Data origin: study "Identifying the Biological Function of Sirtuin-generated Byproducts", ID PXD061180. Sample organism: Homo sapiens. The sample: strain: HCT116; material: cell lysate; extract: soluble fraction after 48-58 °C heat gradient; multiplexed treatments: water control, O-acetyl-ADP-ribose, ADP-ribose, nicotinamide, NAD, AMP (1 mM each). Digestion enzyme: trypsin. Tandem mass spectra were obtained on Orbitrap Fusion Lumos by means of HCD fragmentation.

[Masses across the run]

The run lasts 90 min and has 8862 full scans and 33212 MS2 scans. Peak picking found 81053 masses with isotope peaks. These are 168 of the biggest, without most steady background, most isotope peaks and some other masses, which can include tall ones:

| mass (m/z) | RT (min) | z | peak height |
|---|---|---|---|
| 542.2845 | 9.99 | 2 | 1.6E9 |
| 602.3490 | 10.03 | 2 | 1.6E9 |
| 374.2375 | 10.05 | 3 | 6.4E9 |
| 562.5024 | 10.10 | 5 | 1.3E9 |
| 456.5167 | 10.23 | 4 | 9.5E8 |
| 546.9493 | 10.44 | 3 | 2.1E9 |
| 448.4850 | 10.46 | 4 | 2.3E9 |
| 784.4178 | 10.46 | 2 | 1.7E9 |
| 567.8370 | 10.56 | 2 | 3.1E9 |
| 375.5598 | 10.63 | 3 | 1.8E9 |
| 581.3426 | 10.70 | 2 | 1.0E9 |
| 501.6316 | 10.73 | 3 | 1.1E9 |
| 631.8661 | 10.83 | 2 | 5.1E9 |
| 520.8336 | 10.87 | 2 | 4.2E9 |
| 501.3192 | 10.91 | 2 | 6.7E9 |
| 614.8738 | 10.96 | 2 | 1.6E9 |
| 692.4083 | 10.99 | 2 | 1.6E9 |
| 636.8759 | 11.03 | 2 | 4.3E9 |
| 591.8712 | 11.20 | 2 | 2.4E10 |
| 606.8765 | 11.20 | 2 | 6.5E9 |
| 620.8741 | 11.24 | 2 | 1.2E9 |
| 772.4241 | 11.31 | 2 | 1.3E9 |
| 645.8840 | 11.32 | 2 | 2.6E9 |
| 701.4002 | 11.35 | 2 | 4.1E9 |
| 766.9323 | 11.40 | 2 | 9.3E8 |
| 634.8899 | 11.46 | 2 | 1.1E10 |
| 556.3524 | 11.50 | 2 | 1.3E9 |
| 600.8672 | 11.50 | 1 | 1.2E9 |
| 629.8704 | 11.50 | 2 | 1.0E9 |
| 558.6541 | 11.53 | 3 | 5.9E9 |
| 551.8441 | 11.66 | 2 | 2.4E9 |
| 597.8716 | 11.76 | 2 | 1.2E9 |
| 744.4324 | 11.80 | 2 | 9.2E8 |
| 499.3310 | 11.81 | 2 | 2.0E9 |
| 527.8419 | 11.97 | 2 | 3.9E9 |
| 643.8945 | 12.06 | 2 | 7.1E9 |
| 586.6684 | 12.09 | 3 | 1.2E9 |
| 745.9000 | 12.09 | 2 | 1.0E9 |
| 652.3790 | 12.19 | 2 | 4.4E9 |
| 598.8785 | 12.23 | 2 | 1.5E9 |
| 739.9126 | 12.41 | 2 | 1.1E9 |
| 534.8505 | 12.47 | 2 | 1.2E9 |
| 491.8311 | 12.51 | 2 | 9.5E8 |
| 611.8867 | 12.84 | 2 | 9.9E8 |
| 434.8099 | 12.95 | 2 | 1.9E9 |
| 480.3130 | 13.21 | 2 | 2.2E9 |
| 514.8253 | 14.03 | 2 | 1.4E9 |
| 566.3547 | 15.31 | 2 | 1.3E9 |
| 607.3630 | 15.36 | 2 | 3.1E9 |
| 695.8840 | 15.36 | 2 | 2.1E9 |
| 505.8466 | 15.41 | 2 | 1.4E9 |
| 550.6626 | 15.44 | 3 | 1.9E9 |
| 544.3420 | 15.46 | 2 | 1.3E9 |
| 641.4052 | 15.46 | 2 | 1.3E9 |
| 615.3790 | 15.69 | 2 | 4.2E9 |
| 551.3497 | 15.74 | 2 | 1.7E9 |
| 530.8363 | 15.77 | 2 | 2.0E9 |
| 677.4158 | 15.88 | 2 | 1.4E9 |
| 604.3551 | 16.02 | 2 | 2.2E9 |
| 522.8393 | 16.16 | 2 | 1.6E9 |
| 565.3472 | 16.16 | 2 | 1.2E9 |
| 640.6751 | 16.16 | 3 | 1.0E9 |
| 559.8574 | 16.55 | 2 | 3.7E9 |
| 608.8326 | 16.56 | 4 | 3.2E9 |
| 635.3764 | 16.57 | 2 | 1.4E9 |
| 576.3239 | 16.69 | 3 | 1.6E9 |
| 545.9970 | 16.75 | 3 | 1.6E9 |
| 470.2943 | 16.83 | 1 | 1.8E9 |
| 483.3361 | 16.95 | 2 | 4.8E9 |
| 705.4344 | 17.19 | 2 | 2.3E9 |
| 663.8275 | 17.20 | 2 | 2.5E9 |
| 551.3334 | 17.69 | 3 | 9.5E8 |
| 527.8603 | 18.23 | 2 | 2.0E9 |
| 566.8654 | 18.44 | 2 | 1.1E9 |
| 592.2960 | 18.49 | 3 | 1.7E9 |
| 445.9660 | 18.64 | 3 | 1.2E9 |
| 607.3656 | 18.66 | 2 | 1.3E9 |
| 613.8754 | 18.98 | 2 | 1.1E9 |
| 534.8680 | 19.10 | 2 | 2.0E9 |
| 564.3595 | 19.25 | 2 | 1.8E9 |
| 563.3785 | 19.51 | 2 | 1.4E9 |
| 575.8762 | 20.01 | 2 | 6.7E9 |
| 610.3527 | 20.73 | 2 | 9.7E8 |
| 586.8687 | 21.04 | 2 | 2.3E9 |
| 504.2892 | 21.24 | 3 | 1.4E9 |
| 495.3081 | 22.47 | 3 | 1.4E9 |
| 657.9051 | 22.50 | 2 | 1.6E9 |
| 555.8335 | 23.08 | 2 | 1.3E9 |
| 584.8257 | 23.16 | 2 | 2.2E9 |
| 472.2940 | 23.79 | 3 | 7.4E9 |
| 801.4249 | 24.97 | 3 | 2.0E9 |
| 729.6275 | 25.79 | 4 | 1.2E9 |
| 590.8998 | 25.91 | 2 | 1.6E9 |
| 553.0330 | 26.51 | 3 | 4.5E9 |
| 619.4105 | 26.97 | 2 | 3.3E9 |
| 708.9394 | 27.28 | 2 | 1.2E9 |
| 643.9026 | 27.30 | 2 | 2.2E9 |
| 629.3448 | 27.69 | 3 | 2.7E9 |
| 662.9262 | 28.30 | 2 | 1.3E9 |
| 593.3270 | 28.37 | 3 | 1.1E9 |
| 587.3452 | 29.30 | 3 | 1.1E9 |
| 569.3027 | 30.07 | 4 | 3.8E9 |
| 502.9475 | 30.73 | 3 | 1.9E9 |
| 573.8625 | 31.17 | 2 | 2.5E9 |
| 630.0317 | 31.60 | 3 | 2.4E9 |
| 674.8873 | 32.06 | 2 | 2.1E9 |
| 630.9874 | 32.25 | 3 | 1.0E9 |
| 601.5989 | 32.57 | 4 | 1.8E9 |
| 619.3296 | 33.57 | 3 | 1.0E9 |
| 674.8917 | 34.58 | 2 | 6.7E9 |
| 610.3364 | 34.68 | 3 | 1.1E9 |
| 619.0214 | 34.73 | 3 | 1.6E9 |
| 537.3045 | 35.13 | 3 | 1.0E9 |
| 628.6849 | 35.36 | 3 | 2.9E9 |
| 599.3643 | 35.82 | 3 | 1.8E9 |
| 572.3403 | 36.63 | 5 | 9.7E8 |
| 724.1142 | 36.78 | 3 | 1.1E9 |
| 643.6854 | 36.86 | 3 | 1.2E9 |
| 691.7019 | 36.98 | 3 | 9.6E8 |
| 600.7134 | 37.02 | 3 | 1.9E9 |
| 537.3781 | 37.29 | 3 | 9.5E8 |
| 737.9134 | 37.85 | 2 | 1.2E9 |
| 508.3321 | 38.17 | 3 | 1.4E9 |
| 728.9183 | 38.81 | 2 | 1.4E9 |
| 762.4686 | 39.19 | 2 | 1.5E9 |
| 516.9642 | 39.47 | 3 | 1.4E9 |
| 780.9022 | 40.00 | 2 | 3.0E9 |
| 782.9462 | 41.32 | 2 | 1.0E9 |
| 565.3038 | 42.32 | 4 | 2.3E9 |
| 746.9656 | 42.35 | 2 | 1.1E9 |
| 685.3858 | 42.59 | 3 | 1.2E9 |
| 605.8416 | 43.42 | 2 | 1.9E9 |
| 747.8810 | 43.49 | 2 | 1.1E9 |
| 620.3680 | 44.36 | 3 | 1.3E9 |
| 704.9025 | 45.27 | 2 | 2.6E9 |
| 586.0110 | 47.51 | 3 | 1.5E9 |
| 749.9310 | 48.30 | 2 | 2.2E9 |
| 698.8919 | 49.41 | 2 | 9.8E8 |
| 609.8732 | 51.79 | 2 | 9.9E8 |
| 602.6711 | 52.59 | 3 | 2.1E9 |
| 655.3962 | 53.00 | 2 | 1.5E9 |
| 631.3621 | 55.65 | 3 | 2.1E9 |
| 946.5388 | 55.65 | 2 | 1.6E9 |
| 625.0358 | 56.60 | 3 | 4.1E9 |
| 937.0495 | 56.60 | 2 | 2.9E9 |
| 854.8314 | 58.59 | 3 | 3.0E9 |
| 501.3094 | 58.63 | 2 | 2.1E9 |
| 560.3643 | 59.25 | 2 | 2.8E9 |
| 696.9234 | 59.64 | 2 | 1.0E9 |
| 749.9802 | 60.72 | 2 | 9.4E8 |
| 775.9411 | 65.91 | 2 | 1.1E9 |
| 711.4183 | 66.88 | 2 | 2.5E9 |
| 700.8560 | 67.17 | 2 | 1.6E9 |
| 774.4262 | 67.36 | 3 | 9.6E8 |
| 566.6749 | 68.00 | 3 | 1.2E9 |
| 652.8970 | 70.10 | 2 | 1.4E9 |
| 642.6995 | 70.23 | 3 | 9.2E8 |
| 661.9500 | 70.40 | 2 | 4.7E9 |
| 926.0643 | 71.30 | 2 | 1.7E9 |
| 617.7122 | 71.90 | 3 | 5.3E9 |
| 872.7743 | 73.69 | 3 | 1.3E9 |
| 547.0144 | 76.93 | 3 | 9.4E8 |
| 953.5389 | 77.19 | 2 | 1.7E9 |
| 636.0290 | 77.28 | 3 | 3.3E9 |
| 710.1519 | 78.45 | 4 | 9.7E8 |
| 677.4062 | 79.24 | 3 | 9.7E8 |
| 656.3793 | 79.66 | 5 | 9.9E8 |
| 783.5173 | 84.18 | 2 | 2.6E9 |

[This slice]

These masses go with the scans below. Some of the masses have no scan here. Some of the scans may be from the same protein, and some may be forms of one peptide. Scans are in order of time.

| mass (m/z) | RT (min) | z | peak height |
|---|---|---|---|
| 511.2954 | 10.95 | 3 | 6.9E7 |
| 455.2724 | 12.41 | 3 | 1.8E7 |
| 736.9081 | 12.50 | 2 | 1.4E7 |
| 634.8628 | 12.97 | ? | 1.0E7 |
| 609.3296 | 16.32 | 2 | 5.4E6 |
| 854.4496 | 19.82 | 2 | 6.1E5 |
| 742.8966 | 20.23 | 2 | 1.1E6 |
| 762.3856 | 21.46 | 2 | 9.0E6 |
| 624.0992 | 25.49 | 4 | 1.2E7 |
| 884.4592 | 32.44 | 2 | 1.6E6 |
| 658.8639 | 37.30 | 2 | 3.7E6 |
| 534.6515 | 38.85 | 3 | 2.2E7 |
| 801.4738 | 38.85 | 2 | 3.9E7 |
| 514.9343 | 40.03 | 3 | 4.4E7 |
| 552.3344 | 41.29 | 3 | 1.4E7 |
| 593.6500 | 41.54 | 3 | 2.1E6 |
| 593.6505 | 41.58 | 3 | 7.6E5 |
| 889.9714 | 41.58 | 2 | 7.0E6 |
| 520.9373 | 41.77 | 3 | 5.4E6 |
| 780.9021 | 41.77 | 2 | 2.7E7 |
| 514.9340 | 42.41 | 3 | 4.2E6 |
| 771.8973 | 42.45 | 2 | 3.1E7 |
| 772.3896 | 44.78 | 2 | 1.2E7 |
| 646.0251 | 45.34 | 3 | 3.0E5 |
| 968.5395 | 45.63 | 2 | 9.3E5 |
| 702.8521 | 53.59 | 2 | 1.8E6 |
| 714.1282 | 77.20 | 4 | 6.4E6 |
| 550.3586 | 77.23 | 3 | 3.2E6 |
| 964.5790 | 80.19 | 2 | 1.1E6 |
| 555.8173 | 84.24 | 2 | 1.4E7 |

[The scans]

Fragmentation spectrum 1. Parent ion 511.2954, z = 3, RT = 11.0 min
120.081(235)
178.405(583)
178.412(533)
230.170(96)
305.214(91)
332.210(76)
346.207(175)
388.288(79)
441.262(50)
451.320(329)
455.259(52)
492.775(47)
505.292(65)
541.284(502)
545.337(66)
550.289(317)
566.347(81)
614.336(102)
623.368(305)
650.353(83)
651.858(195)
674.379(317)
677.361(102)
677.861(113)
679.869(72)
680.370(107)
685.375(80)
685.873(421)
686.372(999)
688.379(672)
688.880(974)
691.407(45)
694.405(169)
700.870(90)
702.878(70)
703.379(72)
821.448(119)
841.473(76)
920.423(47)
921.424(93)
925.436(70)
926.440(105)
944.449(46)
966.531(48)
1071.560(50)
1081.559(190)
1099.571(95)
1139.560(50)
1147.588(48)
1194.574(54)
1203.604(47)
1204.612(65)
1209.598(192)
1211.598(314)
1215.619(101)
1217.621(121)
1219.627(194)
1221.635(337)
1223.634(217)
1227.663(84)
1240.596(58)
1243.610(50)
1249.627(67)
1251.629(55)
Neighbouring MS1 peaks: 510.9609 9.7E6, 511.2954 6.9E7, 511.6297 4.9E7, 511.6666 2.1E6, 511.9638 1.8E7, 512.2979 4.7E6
Ions assigned:
451.320: y1
566.347: y2
623.368: y3
694.405: y4
841.473: y5
1071.560: y7
691.407: b3
346.207: b3++
455.259: b5++
966.531: b6
1081.559: b7
541.284: b7++
545.337: b2-NH3
674.379: b3-NH3
821.448: b4-NH3
505.292: parent-H2O+++
120.081: F immonium
305.214: intact tag
What it could be: {"(+304.21)-RTEFAGDK(+304.21)": 0.99}
From: Mitochondrial import inner membrane translocase subunit TIM44 (TIMM44, O43615)

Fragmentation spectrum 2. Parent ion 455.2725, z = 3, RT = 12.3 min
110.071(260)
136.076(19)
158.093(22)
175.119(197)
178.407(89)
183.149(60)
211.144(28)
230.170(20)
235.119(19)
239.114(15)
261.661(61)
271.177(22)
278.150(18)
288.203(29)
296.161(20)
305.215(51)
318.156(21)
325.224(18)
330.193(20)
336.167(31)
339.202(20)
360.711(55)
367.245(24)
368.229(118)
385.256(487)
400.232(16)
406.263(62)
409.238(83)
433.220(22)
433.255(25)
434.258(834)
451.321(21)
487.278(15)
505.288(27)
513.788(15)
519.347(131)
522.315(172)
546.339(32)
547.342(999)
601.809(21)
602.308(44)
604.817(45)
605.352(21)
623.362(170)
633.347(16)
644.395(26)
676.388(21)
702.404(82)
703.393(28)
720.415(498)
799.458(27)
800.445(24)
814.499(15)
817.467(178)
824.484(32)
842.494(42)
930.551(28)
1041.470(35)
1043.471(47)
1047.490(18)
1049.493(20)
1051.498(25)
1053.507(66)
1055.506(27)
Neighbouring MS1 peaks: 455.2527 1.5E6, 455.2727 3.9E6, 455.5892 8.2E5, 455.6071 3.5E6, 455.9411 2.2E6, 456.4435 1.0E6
Ions assigned:
175.119: y1
288.203: y2
385.256: y3
522.315: y4
261.661: y4++
623.362: y5
720.415: y6
360.711: y6++
817.467: y7
409.238: y7++
930.551: y8
434.258: b1
547.342: b2
644.395: b3
842.494: b5
158.093: y1-NH3
271.177: y2-NH3
367.245: y3-H2O
368.229: y3-NH3
505.288: y4-NH3
605.352: y5-H2O
702.404: y6-H2O
703.393: y6-NH3
799.458: y7-H2O
800.445: y7-NH3
400.232: y7-H2O++
824.484: b5-H2O
406.263: a1
519.347: a2
814.499: a5
183.149: internal LP-CO
211.144: internal LP
235.119: internal HP
239.114: internal TH
278.150: internal PPT-H2O
296.161: internal PPT
318.156: internal PTH-H2O
336.167: internal PTH
433.220: internal PPTH
110.071: H immonium
305.215: intact tag
What it could be: {"(+304.21)-ELPPTHPIR": 0.99}
From: 14-3-3 protein epsilon (YWHAE, P62258)

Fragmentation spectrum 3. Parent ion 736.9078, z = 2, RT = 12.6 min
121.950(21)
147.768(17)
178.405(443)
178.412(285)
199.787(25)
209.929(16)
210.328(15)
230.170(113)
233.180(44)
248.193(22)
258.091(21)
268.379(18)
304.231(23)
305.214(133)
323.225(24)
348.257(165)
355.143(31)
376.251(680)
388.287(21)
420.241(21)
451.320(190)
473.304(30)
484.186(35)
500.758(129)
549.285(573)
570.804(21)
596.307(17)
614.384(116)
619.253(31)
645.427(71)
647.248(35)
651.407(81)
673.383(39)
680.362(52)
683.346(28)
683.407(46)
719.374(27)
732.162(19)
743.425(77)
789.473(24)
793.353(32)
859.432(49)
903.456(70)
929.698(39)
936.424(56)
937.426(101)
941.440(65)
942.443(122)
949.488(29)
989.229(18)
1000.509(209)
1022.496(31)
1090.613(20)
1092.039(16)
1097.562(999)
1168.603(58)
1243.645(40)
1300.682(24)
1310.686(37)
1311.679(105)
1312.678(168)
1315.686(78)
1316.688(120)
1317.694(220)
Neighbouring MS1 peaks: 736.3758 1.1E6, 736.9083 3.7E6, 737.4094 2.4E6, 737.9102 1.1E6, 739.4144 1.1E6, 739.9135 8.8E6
Ions assigned:
451.320: y1
614.384: y2
743.425: y3
903.456: y4
1000.509: y5
500.758: y5++
1097.562: y6
549.285: y6++
376.251: b1
473.304: b2
859.432: b5
1022.496: b6
348.257: a1
258.091: internal PC(+57.02)
355.143: internal PPC(+57.02)
484.186: internal PPC(+57.02)E
647.248: internal PPC(+57.02)EY
305.214: intact tag
What it could be: {"(+304.21)-APPC(+57.02)EYK(+304.21)": 0.99}
From: DNA-dependent protein kinase catalytic subunit (PRKDC, P78527)

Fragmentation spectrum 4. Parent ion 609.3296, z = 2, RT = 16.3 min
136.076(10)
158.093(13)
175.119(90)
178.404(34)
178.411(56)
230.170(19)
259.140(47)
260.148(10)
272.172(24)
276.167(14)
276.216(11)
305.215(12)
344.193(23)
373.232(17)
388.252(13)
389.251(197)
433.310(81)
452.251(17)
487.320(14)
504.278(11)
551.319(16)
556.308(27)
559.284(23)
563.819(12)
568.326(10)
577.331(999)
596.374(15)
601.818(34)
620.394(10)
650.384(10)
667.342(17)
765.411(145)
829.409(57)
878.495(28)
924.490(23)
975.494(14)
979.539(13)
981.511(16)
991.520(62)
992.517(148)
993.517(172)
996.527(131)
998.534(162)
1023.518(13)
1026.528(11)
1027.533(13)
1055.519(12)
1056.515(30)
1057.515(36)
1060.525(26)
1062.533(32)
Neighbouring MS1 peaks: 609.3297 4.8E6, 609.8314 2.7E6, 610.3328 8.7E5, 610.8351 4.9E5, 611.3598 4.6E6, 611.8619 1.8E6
Ions assigned:
175.119: y1
276.167: y2
389.251: y3
504.278: y4
667.342: y5
452.251: b1
551.319: b2
829.409: b4
158.093: y1-NH3
259.140: y2-NH3
487.320: b2-CH4SO
650.384: b3-CH4SO
765.411: b4-CH4SO
878.495: b5-CH4SO
924.490: b5-H2O
979.539: b6-CH4SO
577.331: parent-CH4SO++
136.076: Y immonium
305.215: intact tag
What it could be: {"(+304.21)-M(+15.99)VYDITR": 0.99}
From: Ras-related protein Rab-14 (RAB14, P61106)

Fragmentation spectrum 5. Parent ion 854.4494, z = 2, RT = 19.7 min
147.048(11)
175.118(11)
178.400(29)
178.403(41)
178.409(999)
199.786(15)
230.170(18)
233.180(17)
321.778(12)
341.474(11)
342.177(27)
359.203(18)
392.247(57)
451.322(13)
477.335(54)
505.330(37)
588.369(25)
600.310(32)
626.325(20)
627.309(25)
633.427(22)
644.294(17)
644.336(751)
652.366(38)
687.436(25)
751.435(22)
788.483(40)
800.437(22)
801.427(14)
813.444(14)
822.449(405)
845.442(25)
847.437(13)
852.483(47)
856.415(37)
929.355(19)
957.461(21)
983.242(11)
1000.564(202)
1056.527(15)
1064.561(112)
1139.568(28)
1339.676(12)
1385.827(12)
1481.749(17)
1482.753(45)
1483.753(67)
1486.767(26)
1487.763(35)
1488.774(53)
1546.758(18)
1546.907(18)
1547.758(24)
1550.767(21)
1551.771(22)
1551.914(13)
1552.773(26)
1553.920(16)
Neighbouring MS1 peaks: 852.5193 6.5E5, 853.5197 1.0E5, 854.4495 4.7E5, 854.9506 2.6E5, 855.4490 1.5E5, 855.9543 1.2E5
Ions assigned:
175.118: y1
359.203: y3
644.336: y6
856.415: y8
957.461: y9
1056.527: y10
392.247: b1
505.330: b2
652.366: b3
751.435: b4
852.483: b5
1064.561: b7
342.177: y3-NH3
626.325: y6-H2O
627.309: y6-NH3
1139.568: y11-CH4SO
588.369: b3-CH4SO
687.436: b4-CH4SO
788.483: b5-CH4SO
1000.564: b7-CH4SO
477.335: a2
822.449: parent-CH4SO++
845.442: parent-H2O++
What it could be: {"(+304.21)-SIM(+15.99)VTPDPSTPSR": 0.99}
From: tRNA (34-2'-O)-methyltransferase regulator WDR6 (WDR6, Q9NNW5)

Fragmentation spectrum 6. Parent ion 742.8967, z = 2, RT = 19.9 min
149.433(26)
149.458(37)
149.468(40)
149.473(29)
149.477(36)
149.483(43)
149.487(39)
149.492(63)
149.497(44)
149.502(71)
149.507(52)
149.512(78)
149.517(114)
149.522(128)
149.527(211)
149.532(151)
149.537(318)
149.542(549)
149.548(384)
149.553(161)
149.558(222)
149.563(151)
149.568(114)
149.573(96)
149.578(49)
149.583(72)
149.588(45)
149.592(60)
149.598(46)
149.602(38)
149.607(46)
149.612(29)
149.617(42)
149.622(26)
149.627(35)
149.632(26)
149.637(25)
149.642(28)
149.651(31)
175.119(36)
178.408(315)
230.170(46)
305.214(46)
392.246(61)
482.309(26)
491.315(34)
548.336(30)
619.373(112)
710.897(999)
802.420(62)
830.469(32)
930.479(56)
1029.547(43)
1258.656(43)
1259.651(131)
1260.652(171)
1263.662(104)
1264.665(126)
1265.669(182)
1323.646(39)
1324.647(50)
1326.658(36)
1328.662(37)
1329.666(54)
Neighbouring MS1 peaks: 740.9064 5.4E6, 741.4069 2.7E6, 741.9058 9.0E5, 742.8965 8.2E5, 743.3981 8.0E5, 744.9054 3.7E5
Ions assigned:
175.119: y1
392.246: b1
491.315: b2
548.336: b3
619.373: b4
830.469: b7
802.420: y8-CH4SO
930.479: y10-CH4SO
1029.547: y11-CH4SO
710.897: parent-CH4SO++
305.214: intact tag
What it could be: {"(+304.21)-SVGAPGGVSM(+15.99)FR": 0.65}
From: Golgi-associated PDZ and coiled-coil motif-containing protein (GOPC, Q9HD26), if the peptide is right

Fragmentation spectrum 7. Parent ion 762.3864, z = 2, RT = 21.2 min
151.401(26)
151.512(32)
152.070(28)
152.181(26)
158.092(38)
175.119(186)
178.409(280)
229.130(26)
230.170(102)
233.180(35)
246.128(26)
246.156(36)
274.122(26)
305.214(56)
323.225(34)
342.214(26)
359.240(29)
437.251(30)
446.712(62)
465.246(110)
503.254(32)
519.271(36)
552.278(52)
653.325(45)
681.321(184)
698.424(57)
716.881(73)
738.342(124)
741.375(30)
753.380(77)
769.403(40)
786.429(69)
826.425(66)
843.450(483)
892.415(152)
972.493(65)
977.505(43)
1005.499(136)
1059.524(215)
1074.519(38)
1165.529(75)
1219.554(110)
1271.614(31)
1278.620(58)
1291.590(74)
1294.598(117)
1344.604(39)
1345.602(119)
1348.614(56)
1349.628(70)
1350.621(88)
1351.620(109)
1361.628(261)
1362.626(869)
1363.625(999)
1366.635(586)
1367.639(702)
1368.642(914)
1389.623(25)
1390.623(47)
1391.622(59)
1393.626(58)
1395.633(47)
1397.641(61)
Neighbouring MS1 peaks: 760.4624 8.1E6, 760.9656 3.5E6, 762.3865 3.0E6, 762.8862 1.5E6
Ions assigned:
175.119: y1
246.156: y2
359.240: y3
519.271: y4
786.429: y7
843.450: y8
972.493: y9
1059.524: y10
465.246: b1
552.278: b2
681.321: b3
738.342: b4
892.415: b6
1005.499: b7
1165.529: b8
1278.620: b9
158.092: y1-NH3
229.130: y2-NH3
342.214: y3-NH3
769.403: y7-NH3
826.425: y8-NH3
437.251: a1
653.325: a3
977.505: a7
753.380: parent-H2O++
305.214: intact tag
What it could be: {"(+304.21)-C(+57.02)SEGPGLC(+57.02)LAR": 0.99}
From: Deaminated glutathione amidase (NIT1, Q86X76)

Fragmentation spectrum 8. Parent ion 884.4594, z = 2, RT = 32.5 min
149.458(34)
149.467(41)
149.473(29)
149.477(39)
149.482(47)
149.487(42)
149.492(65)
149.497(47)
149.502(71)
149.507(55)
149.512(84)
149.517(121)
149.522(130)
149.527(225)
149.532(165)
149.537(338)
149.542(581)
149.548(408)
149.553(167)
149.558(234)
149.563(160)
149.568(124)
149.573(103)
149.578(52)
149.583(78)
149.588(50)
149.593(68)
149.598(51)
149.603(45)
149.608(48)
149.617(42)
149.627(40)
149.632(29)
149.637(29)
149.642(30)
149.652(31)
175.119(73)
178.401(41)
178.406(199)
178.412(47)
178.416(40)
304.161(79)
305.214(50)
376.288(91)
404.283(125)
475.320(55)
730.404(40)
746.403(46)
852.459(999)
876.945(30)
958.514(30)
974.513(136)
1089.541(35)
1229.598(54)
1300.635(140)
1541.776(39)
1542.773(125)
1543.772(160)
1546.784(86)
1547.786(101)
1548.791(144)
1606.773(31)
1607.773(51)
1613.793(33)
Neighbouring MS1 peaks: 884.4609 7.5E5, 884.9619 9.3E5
Ions assigned:
175.119: y1
304.161: y2
746.403: y6
974.513: y8
1089.541: y9
404.283: b1
475.320: b2
1229.598: y11-CH4SO
1300.635: y12-CH4SO
730.404: b5-CH4SO
958.514: b7-CH4SO
376.288: a1
852.459: parent-CH4SO++
305.214: intact tag
What it could be: {"(+304.21)-VAGM(+15.99)DVELTVEER": 0.90}
From: 14-3-3 protein epsilon (YWHAE, P62258)

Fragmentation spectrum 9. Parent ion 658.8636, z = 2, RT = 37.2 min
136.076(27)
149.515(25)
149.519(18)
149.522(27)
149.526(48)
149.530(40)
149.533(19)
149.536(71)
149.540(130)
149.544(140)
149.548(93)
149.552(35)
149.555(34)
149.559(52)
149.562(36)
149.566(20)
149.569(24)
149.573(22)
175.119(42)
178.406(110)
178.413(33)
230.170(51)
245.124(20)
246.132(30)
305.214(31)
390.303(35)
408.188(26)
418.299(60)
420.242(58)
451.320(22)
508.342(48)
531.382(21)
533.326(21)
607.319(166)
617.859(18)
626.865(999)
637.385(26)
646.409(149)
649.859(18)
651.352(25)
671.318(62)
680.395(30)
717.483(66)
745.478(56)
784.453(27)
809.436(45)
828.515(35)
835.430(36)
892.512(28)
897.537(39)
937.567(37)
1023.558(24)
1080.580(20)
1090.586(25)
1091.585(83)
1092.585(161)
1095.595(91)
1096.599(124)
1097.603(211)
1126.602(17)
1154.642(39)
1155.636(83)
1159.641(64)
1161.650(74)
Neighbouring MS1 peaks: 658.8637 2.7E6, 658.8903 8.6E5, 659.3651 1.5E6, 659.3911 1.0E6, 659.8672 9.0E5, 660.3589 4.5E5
Ions assigned:
175.119: y1
671.318: y5
418.299: b1
531.382: b2
646.409: b3
745.478: b4
892.512: b5
245.124: y2-NH3
408.188: y3-NH3
607.319: y5-CH4SO
835.430: y7-CH4SO
828.515: b5-CH4SO
390.303: a1
717.483: a4
626.865: parent-CH4SO++
649.859: parent-H2O++
136.076: Y immonium
305.214: intact tag
What it could be: {"(+304.21)-ILDVM(+15.99)YSR": 0.90}
From: DNA-dependent protein kinase catalytic subunit (PRKDC, P78527)

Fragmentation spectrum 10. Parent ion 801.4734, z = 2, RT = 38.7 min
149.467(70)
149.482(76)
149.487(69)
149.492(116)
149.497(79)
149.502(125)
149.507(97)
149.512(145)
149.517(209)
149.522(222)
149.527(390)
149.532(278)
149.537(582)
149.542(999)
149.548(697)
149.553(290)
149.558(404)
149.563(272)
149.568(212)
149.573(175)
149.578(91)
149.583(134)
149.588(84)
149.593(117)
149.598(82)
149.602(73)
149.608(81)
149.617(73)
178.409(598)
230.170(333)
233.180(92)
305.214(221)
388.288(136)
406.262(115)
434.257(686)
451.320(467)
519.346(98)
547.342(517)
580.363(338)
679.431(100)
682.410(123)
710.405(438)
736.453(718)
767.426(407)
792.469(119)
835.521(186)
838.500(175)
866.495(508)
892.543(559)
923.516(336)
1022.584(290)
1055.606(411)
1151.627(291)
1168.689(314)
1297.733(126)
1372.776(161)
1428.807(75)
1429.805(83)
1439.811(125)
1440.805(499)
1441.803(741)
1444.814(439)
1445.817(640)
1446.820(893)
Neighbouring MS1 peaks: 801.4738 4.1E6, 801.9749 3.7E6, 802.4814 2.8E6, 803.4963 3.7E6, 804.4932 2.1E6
Ions assigned:
451.320: y1
580.363: y2
679.431: y3
736.453: y4
835.521: y5
892.543: y6
1055.606: y7
1168.689: y8
434.257: b1
547.342: b2
710.405: b3
767.426: b4
866.495: b5
923.516: b6
1022.584: b7
1151.627: b8
406.262: a1
519.346: a2
682.410: a3
838.500: a5
792.469: parent-H2O++
305.214: intact tag
What it could be: {"(+304.21)-ELYGVGVEK(+304.21)": 0.99}
From: Replication factor C subunit 3 (RFC3, P40938)

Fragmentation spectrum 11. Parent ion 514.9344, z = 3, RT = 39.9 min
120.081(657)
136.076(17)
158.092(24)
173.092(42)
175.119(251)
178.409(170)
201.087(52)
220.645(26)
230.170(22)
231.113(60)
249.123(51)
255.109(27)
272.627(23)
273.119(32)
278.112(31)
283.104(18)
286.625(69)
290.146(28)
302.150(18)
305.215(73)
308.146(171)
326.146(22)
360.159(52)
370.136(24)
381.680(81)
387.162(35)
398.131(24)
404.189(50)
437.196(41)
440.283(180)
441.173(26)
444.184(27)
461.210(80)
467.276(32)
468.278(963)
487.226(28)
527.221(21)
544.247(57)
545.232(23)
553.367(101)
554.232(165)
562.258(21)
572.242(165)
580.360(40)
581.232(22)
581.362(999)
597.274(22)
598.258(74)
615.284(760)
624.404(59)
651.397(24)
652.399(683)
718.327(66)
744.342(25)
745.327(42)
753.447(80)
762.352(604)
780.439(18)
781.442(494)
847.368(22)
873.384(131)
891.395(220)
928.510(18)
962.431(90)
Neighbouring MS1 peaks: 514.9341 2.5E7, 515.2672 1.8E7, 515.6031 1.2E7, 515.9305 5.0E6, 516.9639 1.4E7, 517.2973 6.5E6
Ions assigned:
175.119: y1
290.146: y2
404.189: y3
461.210: y4
544.247: y5
272.627: y5++
615.284: y6
308.146: y6++
762.352: y7
381.680: y7++
891.395: y8
962.431: y9
468.278: b1
581.362: b2
652.399: b3
781.442: b4
928.510: b5
158.092: y1-NH3
273.119: y2-NH3
387.162: y3-NH3
444.184: y4-NH3
527.221: y5-NH3
597.274: y6-H2O
598.258: y6-NH3
744.342: y7-H2O
745.327: y7-NH3
873.384: y8-H2O
437.196: y8-H2O++
440.283: a1
553.367: a2
624.404: a3
753.447: a4
173.092: internal AE-CO
201.087: internal AE
255.109: internal T(-18.01)GN
302.150: internal FAT(-18.01)
326.146: internal AT(-18.01)GN
370.136: internal T(-18.01)GND
120.081: F immonium
136.076: Y immonium
305.215: intact tag
What it could be: {"(+304.21)-YLAEFAT(-18.01)GNDR": 0.85}
From: 14-3-3 protein epsilon (YWHAE, P62258)

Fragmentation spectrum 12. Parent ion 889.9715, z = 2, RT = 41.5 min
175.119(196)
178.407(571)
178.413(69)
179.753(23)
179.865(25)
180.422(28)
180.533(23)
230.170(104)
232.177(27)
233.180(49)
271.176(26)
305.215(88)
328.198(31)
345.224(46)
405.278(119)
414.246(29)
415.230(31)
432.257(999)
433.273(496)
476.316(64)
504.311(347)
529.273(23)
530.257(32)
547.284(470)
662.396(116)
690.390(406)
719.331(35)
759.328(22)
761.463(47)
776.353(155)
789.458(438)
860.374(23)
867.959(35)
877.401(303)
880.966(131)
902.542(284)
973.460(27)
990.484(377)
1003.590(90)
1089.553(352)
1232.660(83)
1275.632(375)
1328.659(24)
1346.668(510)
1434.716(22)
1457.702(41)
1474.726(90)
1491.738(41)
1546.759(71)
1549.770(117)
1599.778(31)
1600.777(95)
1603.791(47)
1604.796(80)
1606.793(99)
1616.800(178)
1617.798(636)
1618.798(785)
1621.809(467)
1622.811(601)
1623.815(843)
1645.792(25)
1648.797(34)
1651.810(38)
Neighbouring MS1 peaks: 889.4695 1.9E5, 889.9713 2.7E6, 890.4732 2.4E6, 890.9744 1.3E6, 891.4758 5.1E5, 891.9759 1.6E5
Ions assigned:
175.119: y1
345.224: y3
432.257: y4
547.284: y5
719.331: y7
776.353: y8
877.401: y9
990.484: y10
1089.553: y11
1275.632: y12
1346.668: y13
433.273: b1
504.311: b2
690.390: b3
789.458: b4
902.542: b5
1003.590: b6
1232.660: b9
1434.716: b11
1491.738: b12
271.176: y2-NH3
328.198: y3-NH3
414.246: y4-H2O
415.230: y4-NH3
529.273: y5-H2O
530.257: y5-NH3
759.328: y8-NH3
860.374: y9-NH3
973.460: y10-NH3
1328.659: y13-H2O
405.278: a1
476.316: a2
662.396: a3
761.463: a4
880.966: parent-H2O++
305.215: intact tag
What it could be: {"(+304.21)-QAWVITGGDDSGIR": 0.99}
From: tRNA (34-2'-O)-methyltransferase regulator WDR6 (WDR6, Q9NNW5)

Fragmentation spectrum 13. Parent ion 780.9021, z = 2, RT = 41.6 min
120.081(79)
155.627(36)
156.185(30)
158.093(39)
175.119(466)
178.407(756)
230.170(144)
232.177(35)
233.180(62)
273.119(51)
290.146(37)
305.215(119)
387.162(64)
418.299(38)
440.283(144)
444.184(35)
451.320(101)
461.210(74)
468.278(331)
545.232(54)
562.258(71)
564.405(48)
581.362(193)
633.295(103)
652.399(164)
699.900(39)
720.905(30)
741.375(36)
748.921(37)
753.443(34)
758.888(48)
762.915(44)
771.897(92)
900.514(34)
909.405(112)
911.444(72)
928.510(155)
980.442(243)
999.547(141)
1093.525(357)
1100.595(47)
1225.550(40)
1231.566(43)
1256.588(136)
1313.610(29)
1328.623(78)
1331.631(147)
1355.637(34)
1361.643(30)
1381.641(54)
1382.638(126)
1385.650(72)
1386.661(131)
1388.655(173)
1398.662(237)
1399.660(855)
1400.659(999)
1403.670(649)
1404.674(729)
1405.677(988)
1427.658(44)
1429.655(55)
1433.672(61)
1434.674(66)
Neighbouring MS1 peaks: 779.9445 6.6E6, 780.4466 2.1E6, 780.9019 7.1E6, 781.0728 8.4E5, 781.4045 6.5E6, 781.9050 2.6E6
Against scan 11, the neutral mass is about 18.01 Da heavier. Shared peaks include that scan's b1, b2, b3, b5, y1, y2 and y4. Shifted by that mass: that scan's y5 to 562.258, y6 to 633.295, y8 to 909.405, y9 to 980.442.
Ions assigned:
175.119: y1
290.146: y2
461.210: y4
562.258: y5
633.295: y6
909.405: y8
980.442: y9
1093.525: y10
468.278: b1
581.362: b2
652.399: b3
928.510: b5
999.547: b6
1100.595: b7
158.093: y1-NH3
273.119: y2-NH3
387.162: y3-NH3
444.184: y4-NH3
545.232: y5-NH3
440.283: a1
900.514: a5
771.897: parent-H2O++
120.081: F immonium
305.215: intact tag
What it could be: {"(+304.21)-YLAEFATGNDR": 0.99}
From: 14-3-3 protein epsilon (YWHAE, P62258)

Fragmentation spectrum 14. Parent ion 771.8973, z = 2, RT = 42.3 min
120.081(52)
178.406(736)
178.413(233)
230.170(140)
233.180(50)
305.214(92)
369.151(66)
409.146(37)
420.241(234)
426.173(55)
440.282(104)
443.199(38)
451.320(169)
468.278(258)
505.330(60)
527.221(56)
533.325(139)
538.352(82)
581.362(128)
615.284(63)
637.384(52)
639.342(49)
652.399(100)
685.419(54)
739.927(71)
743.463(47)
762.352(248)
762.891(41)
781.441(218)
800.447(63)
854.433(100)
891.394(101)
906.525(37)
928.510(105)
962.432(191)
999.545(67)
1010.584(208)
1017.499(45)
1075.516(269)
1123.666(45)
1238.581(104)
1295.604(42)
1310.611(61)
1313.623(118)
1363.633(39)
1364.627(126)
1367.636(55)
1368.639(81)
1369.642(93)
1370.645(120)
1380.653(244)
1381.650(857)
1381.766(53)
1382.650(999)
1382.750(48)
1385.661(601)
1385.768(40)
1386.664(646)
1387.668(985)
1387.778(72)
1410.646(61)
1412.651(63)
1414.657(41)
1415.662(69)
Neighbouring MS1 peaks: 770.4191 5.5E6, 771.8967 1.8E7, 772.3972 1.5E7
The same neutral mass as scan 11, in a different charge state, but 2 min later. A modification may sit on another residue here, which would move the fragments between the two sites. The peaks in common include scan 11's b2, b3, b4, b5, y6, y7, y8 and y9.
Ions assigned:
443.199: y4
615.284: y6
762.352: y7
891.394: y8
962.432: y9
1075.516: y10
468.278: b1
581.362: b2
652.399: b3
781.441: b4
928.510: b5
999.545: b6
369.151: y3-NH3
426.173: y4-NH3
527.221: y5-NH3
440.282: a1
762.891: parent-H2O++
120.081: F immonium
305.214: intact tag
What it could be: {"(+304.21)-YLAEFATGND(-18.01)R": 0.85}
From: 14-3-3 protein epsilon (YWHAE, P62258)

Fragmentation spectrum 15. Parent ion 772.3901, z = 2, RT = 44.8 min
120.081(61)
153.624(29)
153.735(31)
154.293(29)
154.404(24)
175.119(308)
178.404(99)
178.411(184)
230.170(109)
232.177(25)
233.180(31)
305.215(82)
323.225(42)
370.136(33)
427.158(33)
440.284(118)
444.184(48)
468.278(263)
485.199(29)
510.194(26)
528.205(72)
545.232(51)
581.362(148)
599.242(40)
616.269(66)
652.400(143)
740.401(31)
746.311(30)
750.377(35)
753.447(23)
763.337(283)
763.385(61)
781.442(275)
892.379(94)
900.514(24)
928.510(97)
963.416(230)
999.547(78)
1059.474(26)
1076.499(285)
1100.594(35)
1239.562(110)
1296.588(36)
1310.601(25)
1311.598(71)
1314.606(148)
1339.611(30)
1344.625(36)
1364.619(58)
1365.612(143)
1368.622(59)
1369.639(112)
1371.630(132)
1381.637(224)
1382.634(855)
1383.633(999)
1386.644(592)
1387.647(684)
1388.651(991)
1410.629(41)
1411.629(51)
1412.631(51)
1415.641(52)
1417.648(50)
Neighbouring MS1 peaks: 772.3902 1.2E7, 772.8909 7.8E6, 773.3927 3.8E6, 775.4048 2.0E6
Against scan 13, the neutral mass is about 17.02 Da lighter. Shared peaks include scan 13's b1, b2, b3, b5, b6, b7 and y1. Moved by the same mass: that scan's y4 to 444.184, y5 to 545.232, y6 to 616.269, y8 to 892.379, y9 to 963.416.
Ions assigned:
175.119: y1
444.184: y4
545.232: y5
616.269: y6
763.337: y7
892.379: y8
963.416: y9
1076.499: y10
468.278: b1
581.362: b2
652.400: b3
781.442: b4
928.510: b5
999.547: b6
1100.594: b7
370.136: y3-NH3
427.158: y4-NH3
528.205: y5-NH3
599.242: y6-NH3
746.311: y7-NH3
1059.474: y10-NH3
440.284: a1
753.447: a4
900.514: a5
763.385: parent-H2O++
120.081: F immonium
305.215: intact tag
What it could be: {"(+304.21)-YLAEFATGN(-17.03)DR": 0.75}
From: 14-3-3 protein epsilon (YWHAE, P62258), if the peptide is right

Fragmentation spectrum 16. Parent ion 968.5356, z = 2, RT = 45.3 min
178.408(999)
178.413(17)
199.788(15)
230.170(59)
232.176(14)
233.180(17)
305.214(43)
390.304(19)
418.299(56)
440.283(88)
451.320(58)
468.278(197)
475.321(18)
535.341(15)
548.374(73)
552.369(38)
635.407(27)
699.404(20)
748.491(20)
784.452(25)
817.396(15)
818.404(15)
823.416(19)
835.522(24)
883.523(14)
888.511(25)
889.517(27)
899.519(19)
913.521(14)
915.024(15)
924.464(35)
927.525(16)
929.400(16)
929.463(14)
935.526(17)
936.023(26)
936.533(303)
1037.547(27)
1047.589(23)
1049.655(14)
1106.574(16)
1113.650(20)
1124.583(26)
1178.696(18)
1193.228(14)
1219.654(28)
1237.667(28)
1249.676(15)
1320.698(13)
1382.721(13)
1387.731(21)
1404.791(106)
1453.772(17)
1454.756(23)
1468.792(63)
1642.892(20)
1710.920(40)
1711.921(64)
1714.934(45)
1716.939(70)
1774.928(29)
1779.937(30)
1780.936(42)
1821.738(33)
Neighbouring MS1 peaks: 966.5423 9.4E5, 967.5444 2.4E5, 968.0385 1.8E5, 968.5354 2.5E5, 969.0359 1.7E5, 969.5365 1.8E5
Ions assigned:
451.320: y1
552.369: y2
699.404: y3
899.519: y5
1113.650: y7
1468.792: y10
468.278: b1
823.416: b4
924.464: b5
1037.547: b6
1124.583: b7
1237.667: b8
535.341: y2-NH3
635.407: y3-CH4SO
748.491: y4-CH4SO
835.522: y5-CH4SO
1049.655: y7-CH4SO
1178.696: y8-CH4SO
1404.791: y10-CH4SO
1106.574: b7-H2O
1219.654: b8-H2O
1320.698: b9-CH4SO
440.283: a1
936.533: parent-CH4SO++
305.214: intact tag
What it could be: {"(+304.21)-YPEETLSLM(+15.99)TK(+304.21)": 0.99}
From: DNA-dependent protein kinase catalytic subunit (PRKDC, P78527)

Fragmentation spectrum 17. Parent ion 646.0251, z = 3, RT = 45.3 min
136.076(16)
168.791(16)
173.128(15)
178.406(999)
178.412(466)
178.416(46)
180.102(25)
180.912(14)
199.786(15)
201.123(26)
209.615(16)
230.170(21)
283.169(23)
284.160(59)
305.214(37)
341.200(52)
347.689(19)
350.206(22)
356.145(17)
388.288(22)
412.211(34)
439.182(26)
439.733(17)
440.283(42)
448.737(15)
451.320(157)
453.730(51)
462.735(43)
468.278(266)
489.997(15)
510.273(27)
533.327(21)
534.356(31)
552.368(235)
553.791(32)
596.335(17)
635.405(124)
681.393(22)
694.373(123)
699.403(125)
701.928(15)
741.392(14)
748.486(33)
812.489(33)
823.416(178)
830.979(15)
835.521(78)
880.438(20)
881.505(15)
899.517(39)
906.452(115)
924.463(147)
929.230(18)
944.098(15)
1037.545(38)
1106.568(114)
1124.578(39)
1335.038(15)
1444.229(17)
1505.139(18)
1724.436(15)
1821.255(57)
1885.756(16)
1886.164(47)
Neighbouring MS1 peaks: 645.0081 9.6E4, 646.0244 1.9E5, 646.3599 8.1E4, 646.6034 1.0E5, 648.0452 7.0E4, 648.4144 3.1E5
Same neutral mass as scan 16, in a different charge state and at about the same time. Recurring here: scan 16's b4, b5, b6, b7, y1, y2, y3 and y5.
Ions assigned:
451.320: y1
552.368: y2
699.403: y3
350.206: y3++
812.489: y4
899.517: y5
468.278: b1
694.373: b3
823.416: b4
924.463: b5
1037.545: b6
1124.578: b7
534.356: y2-H2O
635.405: y3-CH4SO
681.393: y3-H2O
341.200: y3-H2O++
748.486: y4-CH4SO
835.521: y5-CH4SO
881.505: y5-H2O
906.452: b5-H2O
1106.568: b7-H2O
440.283: a1
173.128: internal LS-CO
201.123: internal LS
356.145: internal PEE
136.076: Y immonium
305.214: intact tag
What it could be: {"(+304.21)-YPEETLSLM(+15.99)TK(+304.21)": 0.99}
From: DNA-dependent protein kinase catalytic subunit (PRKDC, P78527)

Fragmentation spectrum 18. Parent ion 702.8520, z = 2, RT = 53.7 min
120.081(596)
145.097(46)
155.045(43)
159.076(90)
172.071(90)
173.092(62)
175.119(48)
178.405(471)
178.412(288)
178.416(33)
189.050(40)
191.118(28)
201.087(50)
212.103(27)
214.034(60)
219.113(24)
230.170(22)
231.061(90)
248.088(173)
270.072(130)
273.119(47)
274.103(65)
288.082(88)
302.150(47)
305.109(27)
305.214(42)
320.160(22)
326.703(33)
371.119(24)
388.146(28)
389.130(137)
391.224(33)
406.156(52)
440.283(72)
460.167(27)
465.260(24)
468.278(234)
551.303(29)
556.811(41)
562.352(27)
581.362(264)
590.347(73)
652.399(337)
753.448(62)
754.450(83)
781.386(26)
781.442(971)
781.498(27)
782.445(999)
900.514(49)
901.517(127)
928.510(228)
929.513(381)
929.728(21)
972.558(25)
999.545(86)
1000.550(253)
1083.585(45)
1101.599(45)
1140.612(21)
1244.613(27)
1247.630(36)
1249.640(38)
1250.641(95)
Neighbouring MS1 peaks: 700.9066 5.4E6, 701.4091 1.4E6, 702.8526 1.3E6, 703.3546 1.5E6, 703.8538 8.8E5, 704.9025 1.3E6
Compared with scan 13, the neutral mass is about 156.10 Da lighter. Shared peaks include that scan's b1, b2, b3, b5 and b6. Moved by the same mass: that scan's y4 to 305.109 (y3 here), y5 to 406.156 (y4 here).
Ions assigned:
248.088: y2
305.109: y3
406.156: y4
468.278: b1
581.362: b2
652.399: b3
781.442: b4
928.510: b5
999.545: b6
231.061: y2-NH3
288.082: y3-NH3
388.146: y4-H2O
389.130: y4-NH3
460.167: y5-NH3
440.283: a1
753.448: a4
900.514: a5
145.097: internal AT-CO
159.076: internal TG
172.071: internal GN
173.092: internal AT
191.118: internal FA-CO
201.087: internal AE
219.113: internal FA
273.119: internal TGN
302.150: internal FAT-H2O
320.160: internal FAT
120.081: F immonium
305.214: intact tag
What it could be: {"(+304.21)-YLAEFATGND": 0.99}
From: 14-3-3 protein epsilon (YWHAE, P62258)

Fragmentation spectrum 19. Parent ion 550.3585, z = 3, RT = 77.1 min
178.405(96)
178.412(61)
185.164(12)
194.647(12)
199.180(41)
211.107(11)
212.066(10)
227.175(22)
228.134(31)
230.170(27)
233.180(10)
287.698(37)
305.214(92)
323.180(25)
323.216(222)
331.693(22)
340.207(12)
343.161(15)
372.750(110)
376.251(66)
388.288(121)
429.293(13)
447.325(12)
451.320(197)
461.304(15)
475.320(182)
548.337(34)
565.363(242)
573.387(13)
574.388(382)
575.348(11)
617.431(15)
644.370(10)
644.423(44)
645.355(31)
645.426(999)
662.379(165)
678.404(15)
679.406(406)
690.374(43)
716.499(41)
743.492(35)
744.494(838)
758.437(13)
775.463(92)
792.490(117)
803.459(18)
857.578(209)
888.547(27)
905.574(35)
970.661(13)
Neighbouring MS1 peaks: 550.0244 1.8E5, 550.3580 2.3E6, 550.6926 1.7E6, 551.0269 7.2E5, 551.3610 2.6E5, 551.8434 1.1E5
Ions assigned:
451.320: y1
565.363: y2
679.406: y3
340.207: y3++
792.490: y4
905.574: y5
376.251: b1
475.320: b2
574.388: b3
645.426: b4
744.494: b5
857.578: b6
970.661: b7
548.337: y2-NH3
662.379: y3-NH3
331.693: y3-NH3++
775.463: y4-NH3
888.547: y5-NH3
447.325: a2
617.431: a4
716.499: a5
199.180: internal LL-CO
227.175: internal LL
228.134: internal LN
305.214: intact tag
What it could be: {"(+304.21)-AVVAVLLNNK(+304.21)": 0.99}
From: TGF-beta-activated kinase 1 and MAP3K7-binding protein 1 (TAB1, Q15750)

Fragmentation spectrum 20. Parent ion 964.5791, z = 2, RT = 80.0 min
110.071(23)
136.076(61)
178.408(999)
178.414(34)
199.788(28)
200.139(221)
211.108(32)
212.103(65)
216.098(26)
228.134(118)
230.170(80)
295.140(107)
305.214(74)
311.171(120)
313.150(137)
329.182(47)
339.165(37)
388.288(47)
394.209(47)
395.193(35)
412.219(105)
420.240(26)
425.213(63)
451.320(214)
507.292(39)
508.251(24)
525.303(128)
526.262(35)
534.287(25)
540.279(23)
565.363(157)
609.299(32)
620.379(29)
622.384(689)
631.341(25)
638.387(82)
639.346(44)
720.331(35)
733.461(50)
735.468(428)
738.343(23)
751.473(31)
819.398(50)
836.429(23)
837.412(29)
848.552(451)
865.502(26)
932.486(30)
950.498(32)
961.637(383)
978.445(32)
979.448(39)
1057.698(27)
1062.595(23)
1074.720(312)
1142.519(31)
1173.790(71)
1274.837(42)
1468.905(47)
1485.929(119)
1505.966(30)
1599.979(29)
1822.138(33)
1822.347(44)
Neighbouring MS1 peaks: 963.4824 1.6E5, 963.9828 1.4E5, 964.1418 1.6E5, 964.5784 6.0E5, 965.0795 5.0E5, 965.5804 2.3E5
Ions assigned:
451.320: y1
565.363: y2
622.384: y3
735.468: y4
848.552: y5
961.637: y6
1074.720: y7
1173.790: y8
1274.837: y9
1485.929: y11
1599.979: y12
228.134: b2
329.182: b3
540.279: b5
1057.698: y7-NH3
1468.905: y11-NH3
211.108: b2-NH3
311.171: b3-H2O
425.213: b4-H2O
738.343: b7-NH3
836.429: b8-H2O
837.412: b8-NH3
950.498: b9-NH3
1062.595: b10-H2O
200.139: a2
212.103: internal NP
216.098: internal TN
295.140: internal TNP-H2O
313.150: internal TNP
412.219: internal PNTV
525.303: internal PNTVI
638.387: internal PNTVII
305.214: intact tag
What it could be: {"NLTNPNTVIILIGNK(+304.21)": 0.99}
From: Ras-related protein Rab-14 (RAB14, P61106)

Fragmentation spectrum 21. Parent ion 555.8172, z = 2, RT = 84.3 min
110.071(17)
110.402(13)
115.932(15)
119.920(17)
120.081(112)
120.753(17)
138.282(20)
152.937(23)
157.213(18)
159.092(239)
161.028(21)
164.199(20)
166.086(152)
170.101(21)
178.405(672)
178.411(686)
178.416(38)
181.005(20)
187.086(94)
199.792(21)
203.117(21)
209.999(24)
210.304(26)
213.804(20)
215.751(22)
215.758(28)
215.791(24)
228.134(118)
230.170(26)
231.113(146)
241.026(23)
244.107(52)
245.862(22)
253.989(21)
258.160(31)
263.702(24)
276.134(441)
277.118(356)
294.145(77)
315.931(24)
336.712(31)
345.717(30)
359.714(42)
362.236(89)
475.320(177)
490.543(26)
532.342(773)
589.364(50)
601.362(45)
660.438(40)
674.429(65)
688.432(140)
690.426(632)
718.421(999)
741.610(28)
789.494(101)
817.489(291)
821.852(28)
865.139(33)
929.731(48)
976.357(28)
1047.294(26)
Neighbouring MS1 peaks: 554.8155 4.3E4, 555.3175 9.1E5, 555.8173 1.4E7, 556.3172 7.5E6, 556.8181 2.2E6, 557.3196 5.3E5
Ions assigned:
166.086: y1
294.145: y2
362.236: b1
475.320: b2
532.342: b3
718.421: b4
817.489: b5
276.134: y2-H2O
277.118: y2-NH3
690.426: a4
789.494: a5
228.134: internal VQ
244.107: internal GW
120.081: F immonium
159.092: W immonium
What it could be: {"(+304.21)-GLGWVQF": 0.99}
From: SRA stem-loop-interacting RNA-binding protein, mitochondrial (SLIRP, Q9GZT3)

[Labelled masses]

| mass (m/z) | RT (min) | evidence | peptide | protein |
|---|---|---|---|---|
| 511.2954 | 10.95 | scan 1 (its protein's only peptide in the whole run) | (+304.21)-RTEFAGDK(+304.21) | TIMM44 (rests on one peptide) |
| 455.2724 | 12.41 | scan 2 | (+304.21)-ELPPTHPIR | YWHAE |
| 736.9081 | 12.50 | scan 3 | (+304.21)-APPC(+57.02)EYK(+304.21) | PRKDC |
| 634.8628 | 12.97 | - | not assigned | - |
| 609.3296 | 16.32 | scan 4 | (+304.21)-M(+15.99)VYDITR | RAB14 |
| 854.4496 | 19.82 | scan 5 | (+304.21)-SIM(+15.99)VTPDPSTPSR | WDR6 |
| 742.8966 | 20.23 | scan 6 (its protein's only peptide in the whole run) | (+304.21)-SVGAPGGVSM(+15.99)FR (uncertain) | GOPC, if the peptide is right (rests on one peptide) |
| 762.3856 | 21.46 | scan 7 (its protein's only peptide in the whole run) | (+304.21)-C(+57.02)SEGPGLC(+57.02)LAR | NIT1 (rests on one peptide) |
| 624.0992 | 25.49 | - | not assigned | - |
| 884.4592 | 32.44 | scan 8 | (+304.21)-VAGM(+15.99)DVELTVEER | YWHAE |
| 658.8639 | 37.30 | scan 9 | (+304.21)-ILDVM(+15.99)YSR | PRKDC |
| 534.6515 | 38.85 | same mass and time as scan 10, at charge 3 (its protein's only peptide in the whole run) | (+304.21)-ELYGVGVEK(+304.21) | RFC3 (rests on one peptide) |
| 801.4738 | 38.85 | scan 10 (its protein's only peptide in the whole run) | (+304.21)-ELYGVGVEK(+304.21) | RFC3 (rests on one peptide) |
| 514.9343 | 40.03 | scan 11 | (+304.21)-YLAEFAT(-18.01)GNDR | YWHAE |
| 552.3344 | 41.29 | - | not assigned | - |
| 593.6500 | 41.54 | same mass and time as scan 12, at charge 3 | (+304.21)-QAWVITGGDDSGIR | WDR6 |
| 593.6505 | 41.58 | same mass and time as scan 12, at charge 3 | (+304.21)-QAWVITGGDDSGIR | WDR6 |
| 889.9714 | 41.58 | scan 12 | (+304.21)-QAWVITGGDDSGIR | WDR6 |
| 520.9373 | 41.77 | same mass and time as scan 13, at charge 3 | (+304.21)-YLAEFATGNDR | YWHAE |
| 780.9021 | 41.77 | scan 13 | (+304.21)-YLAEFATGNDR | YWHAE |
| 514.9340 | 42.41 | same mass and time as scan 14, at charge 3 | (+304.21)-YLAEFATGND(-18.01)R | YWHAE |
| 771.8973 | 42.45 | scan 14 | (+304.21)-YLAEFATGND(-18.01)R | YWHAE |
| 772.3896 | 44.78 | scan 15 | (+304.21)-YLAEFATGN(-17.03)DR (uncertain) | YWHAE, if the peptide is right |
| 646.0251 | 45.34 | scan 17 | (+304.21)-YPEETLSLM(+15.99)TK(+304.21) | PRKDC |
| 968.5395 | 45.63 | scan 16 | (+304.21)-YPEETLSLM(+15.99)TK(+304.21) | PRKDC |
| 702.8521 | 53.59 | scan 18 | (+304.21)-YLAEFATGND | YWHAE |
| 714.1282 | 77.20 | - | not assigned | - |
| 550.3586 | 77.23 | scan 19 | (+304.21)-AVVAVLLNNK(+304.21) | TAB1 |
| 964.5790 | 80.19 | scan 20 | NLTNPNTVIILIGNK(+304.21) | RAB14 |
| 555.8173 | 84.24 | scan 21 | (+304.21)-GLGWVQF | SLIRP |

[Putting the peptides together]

- Scans 2, 8, 11, 13, 14 and 18: 4 peptides of 14-3-3 protein epsilon (YWHAE, P62258). These scans cover residues 30-42, 131-141 and 162-170 of its 255 residues. Scan 15 may belong here too.
- Scans 3, 9, 16 and 17: 3 peptides of DNA-dependent protein kinase catalytic subunit (PRKDC, P78527). These scans cover residues 1876-1883, 3475-3485 and 3834-3840 of its 4128 residues.
- Scans 4 and 20: 2 peptides of Ras-related protein Rab-14 (RAB14, P61106). These scans cover residues 89-95 and 111-125 of its 215 residues.
- Scans 5 and 12: 2 peptides of tRNA (34-2'-O)-methyltransferase regulator WDR6 (WDR6, Q9NNW5). These scans cover residues 310-323 and 815-827 of its 1121 residues.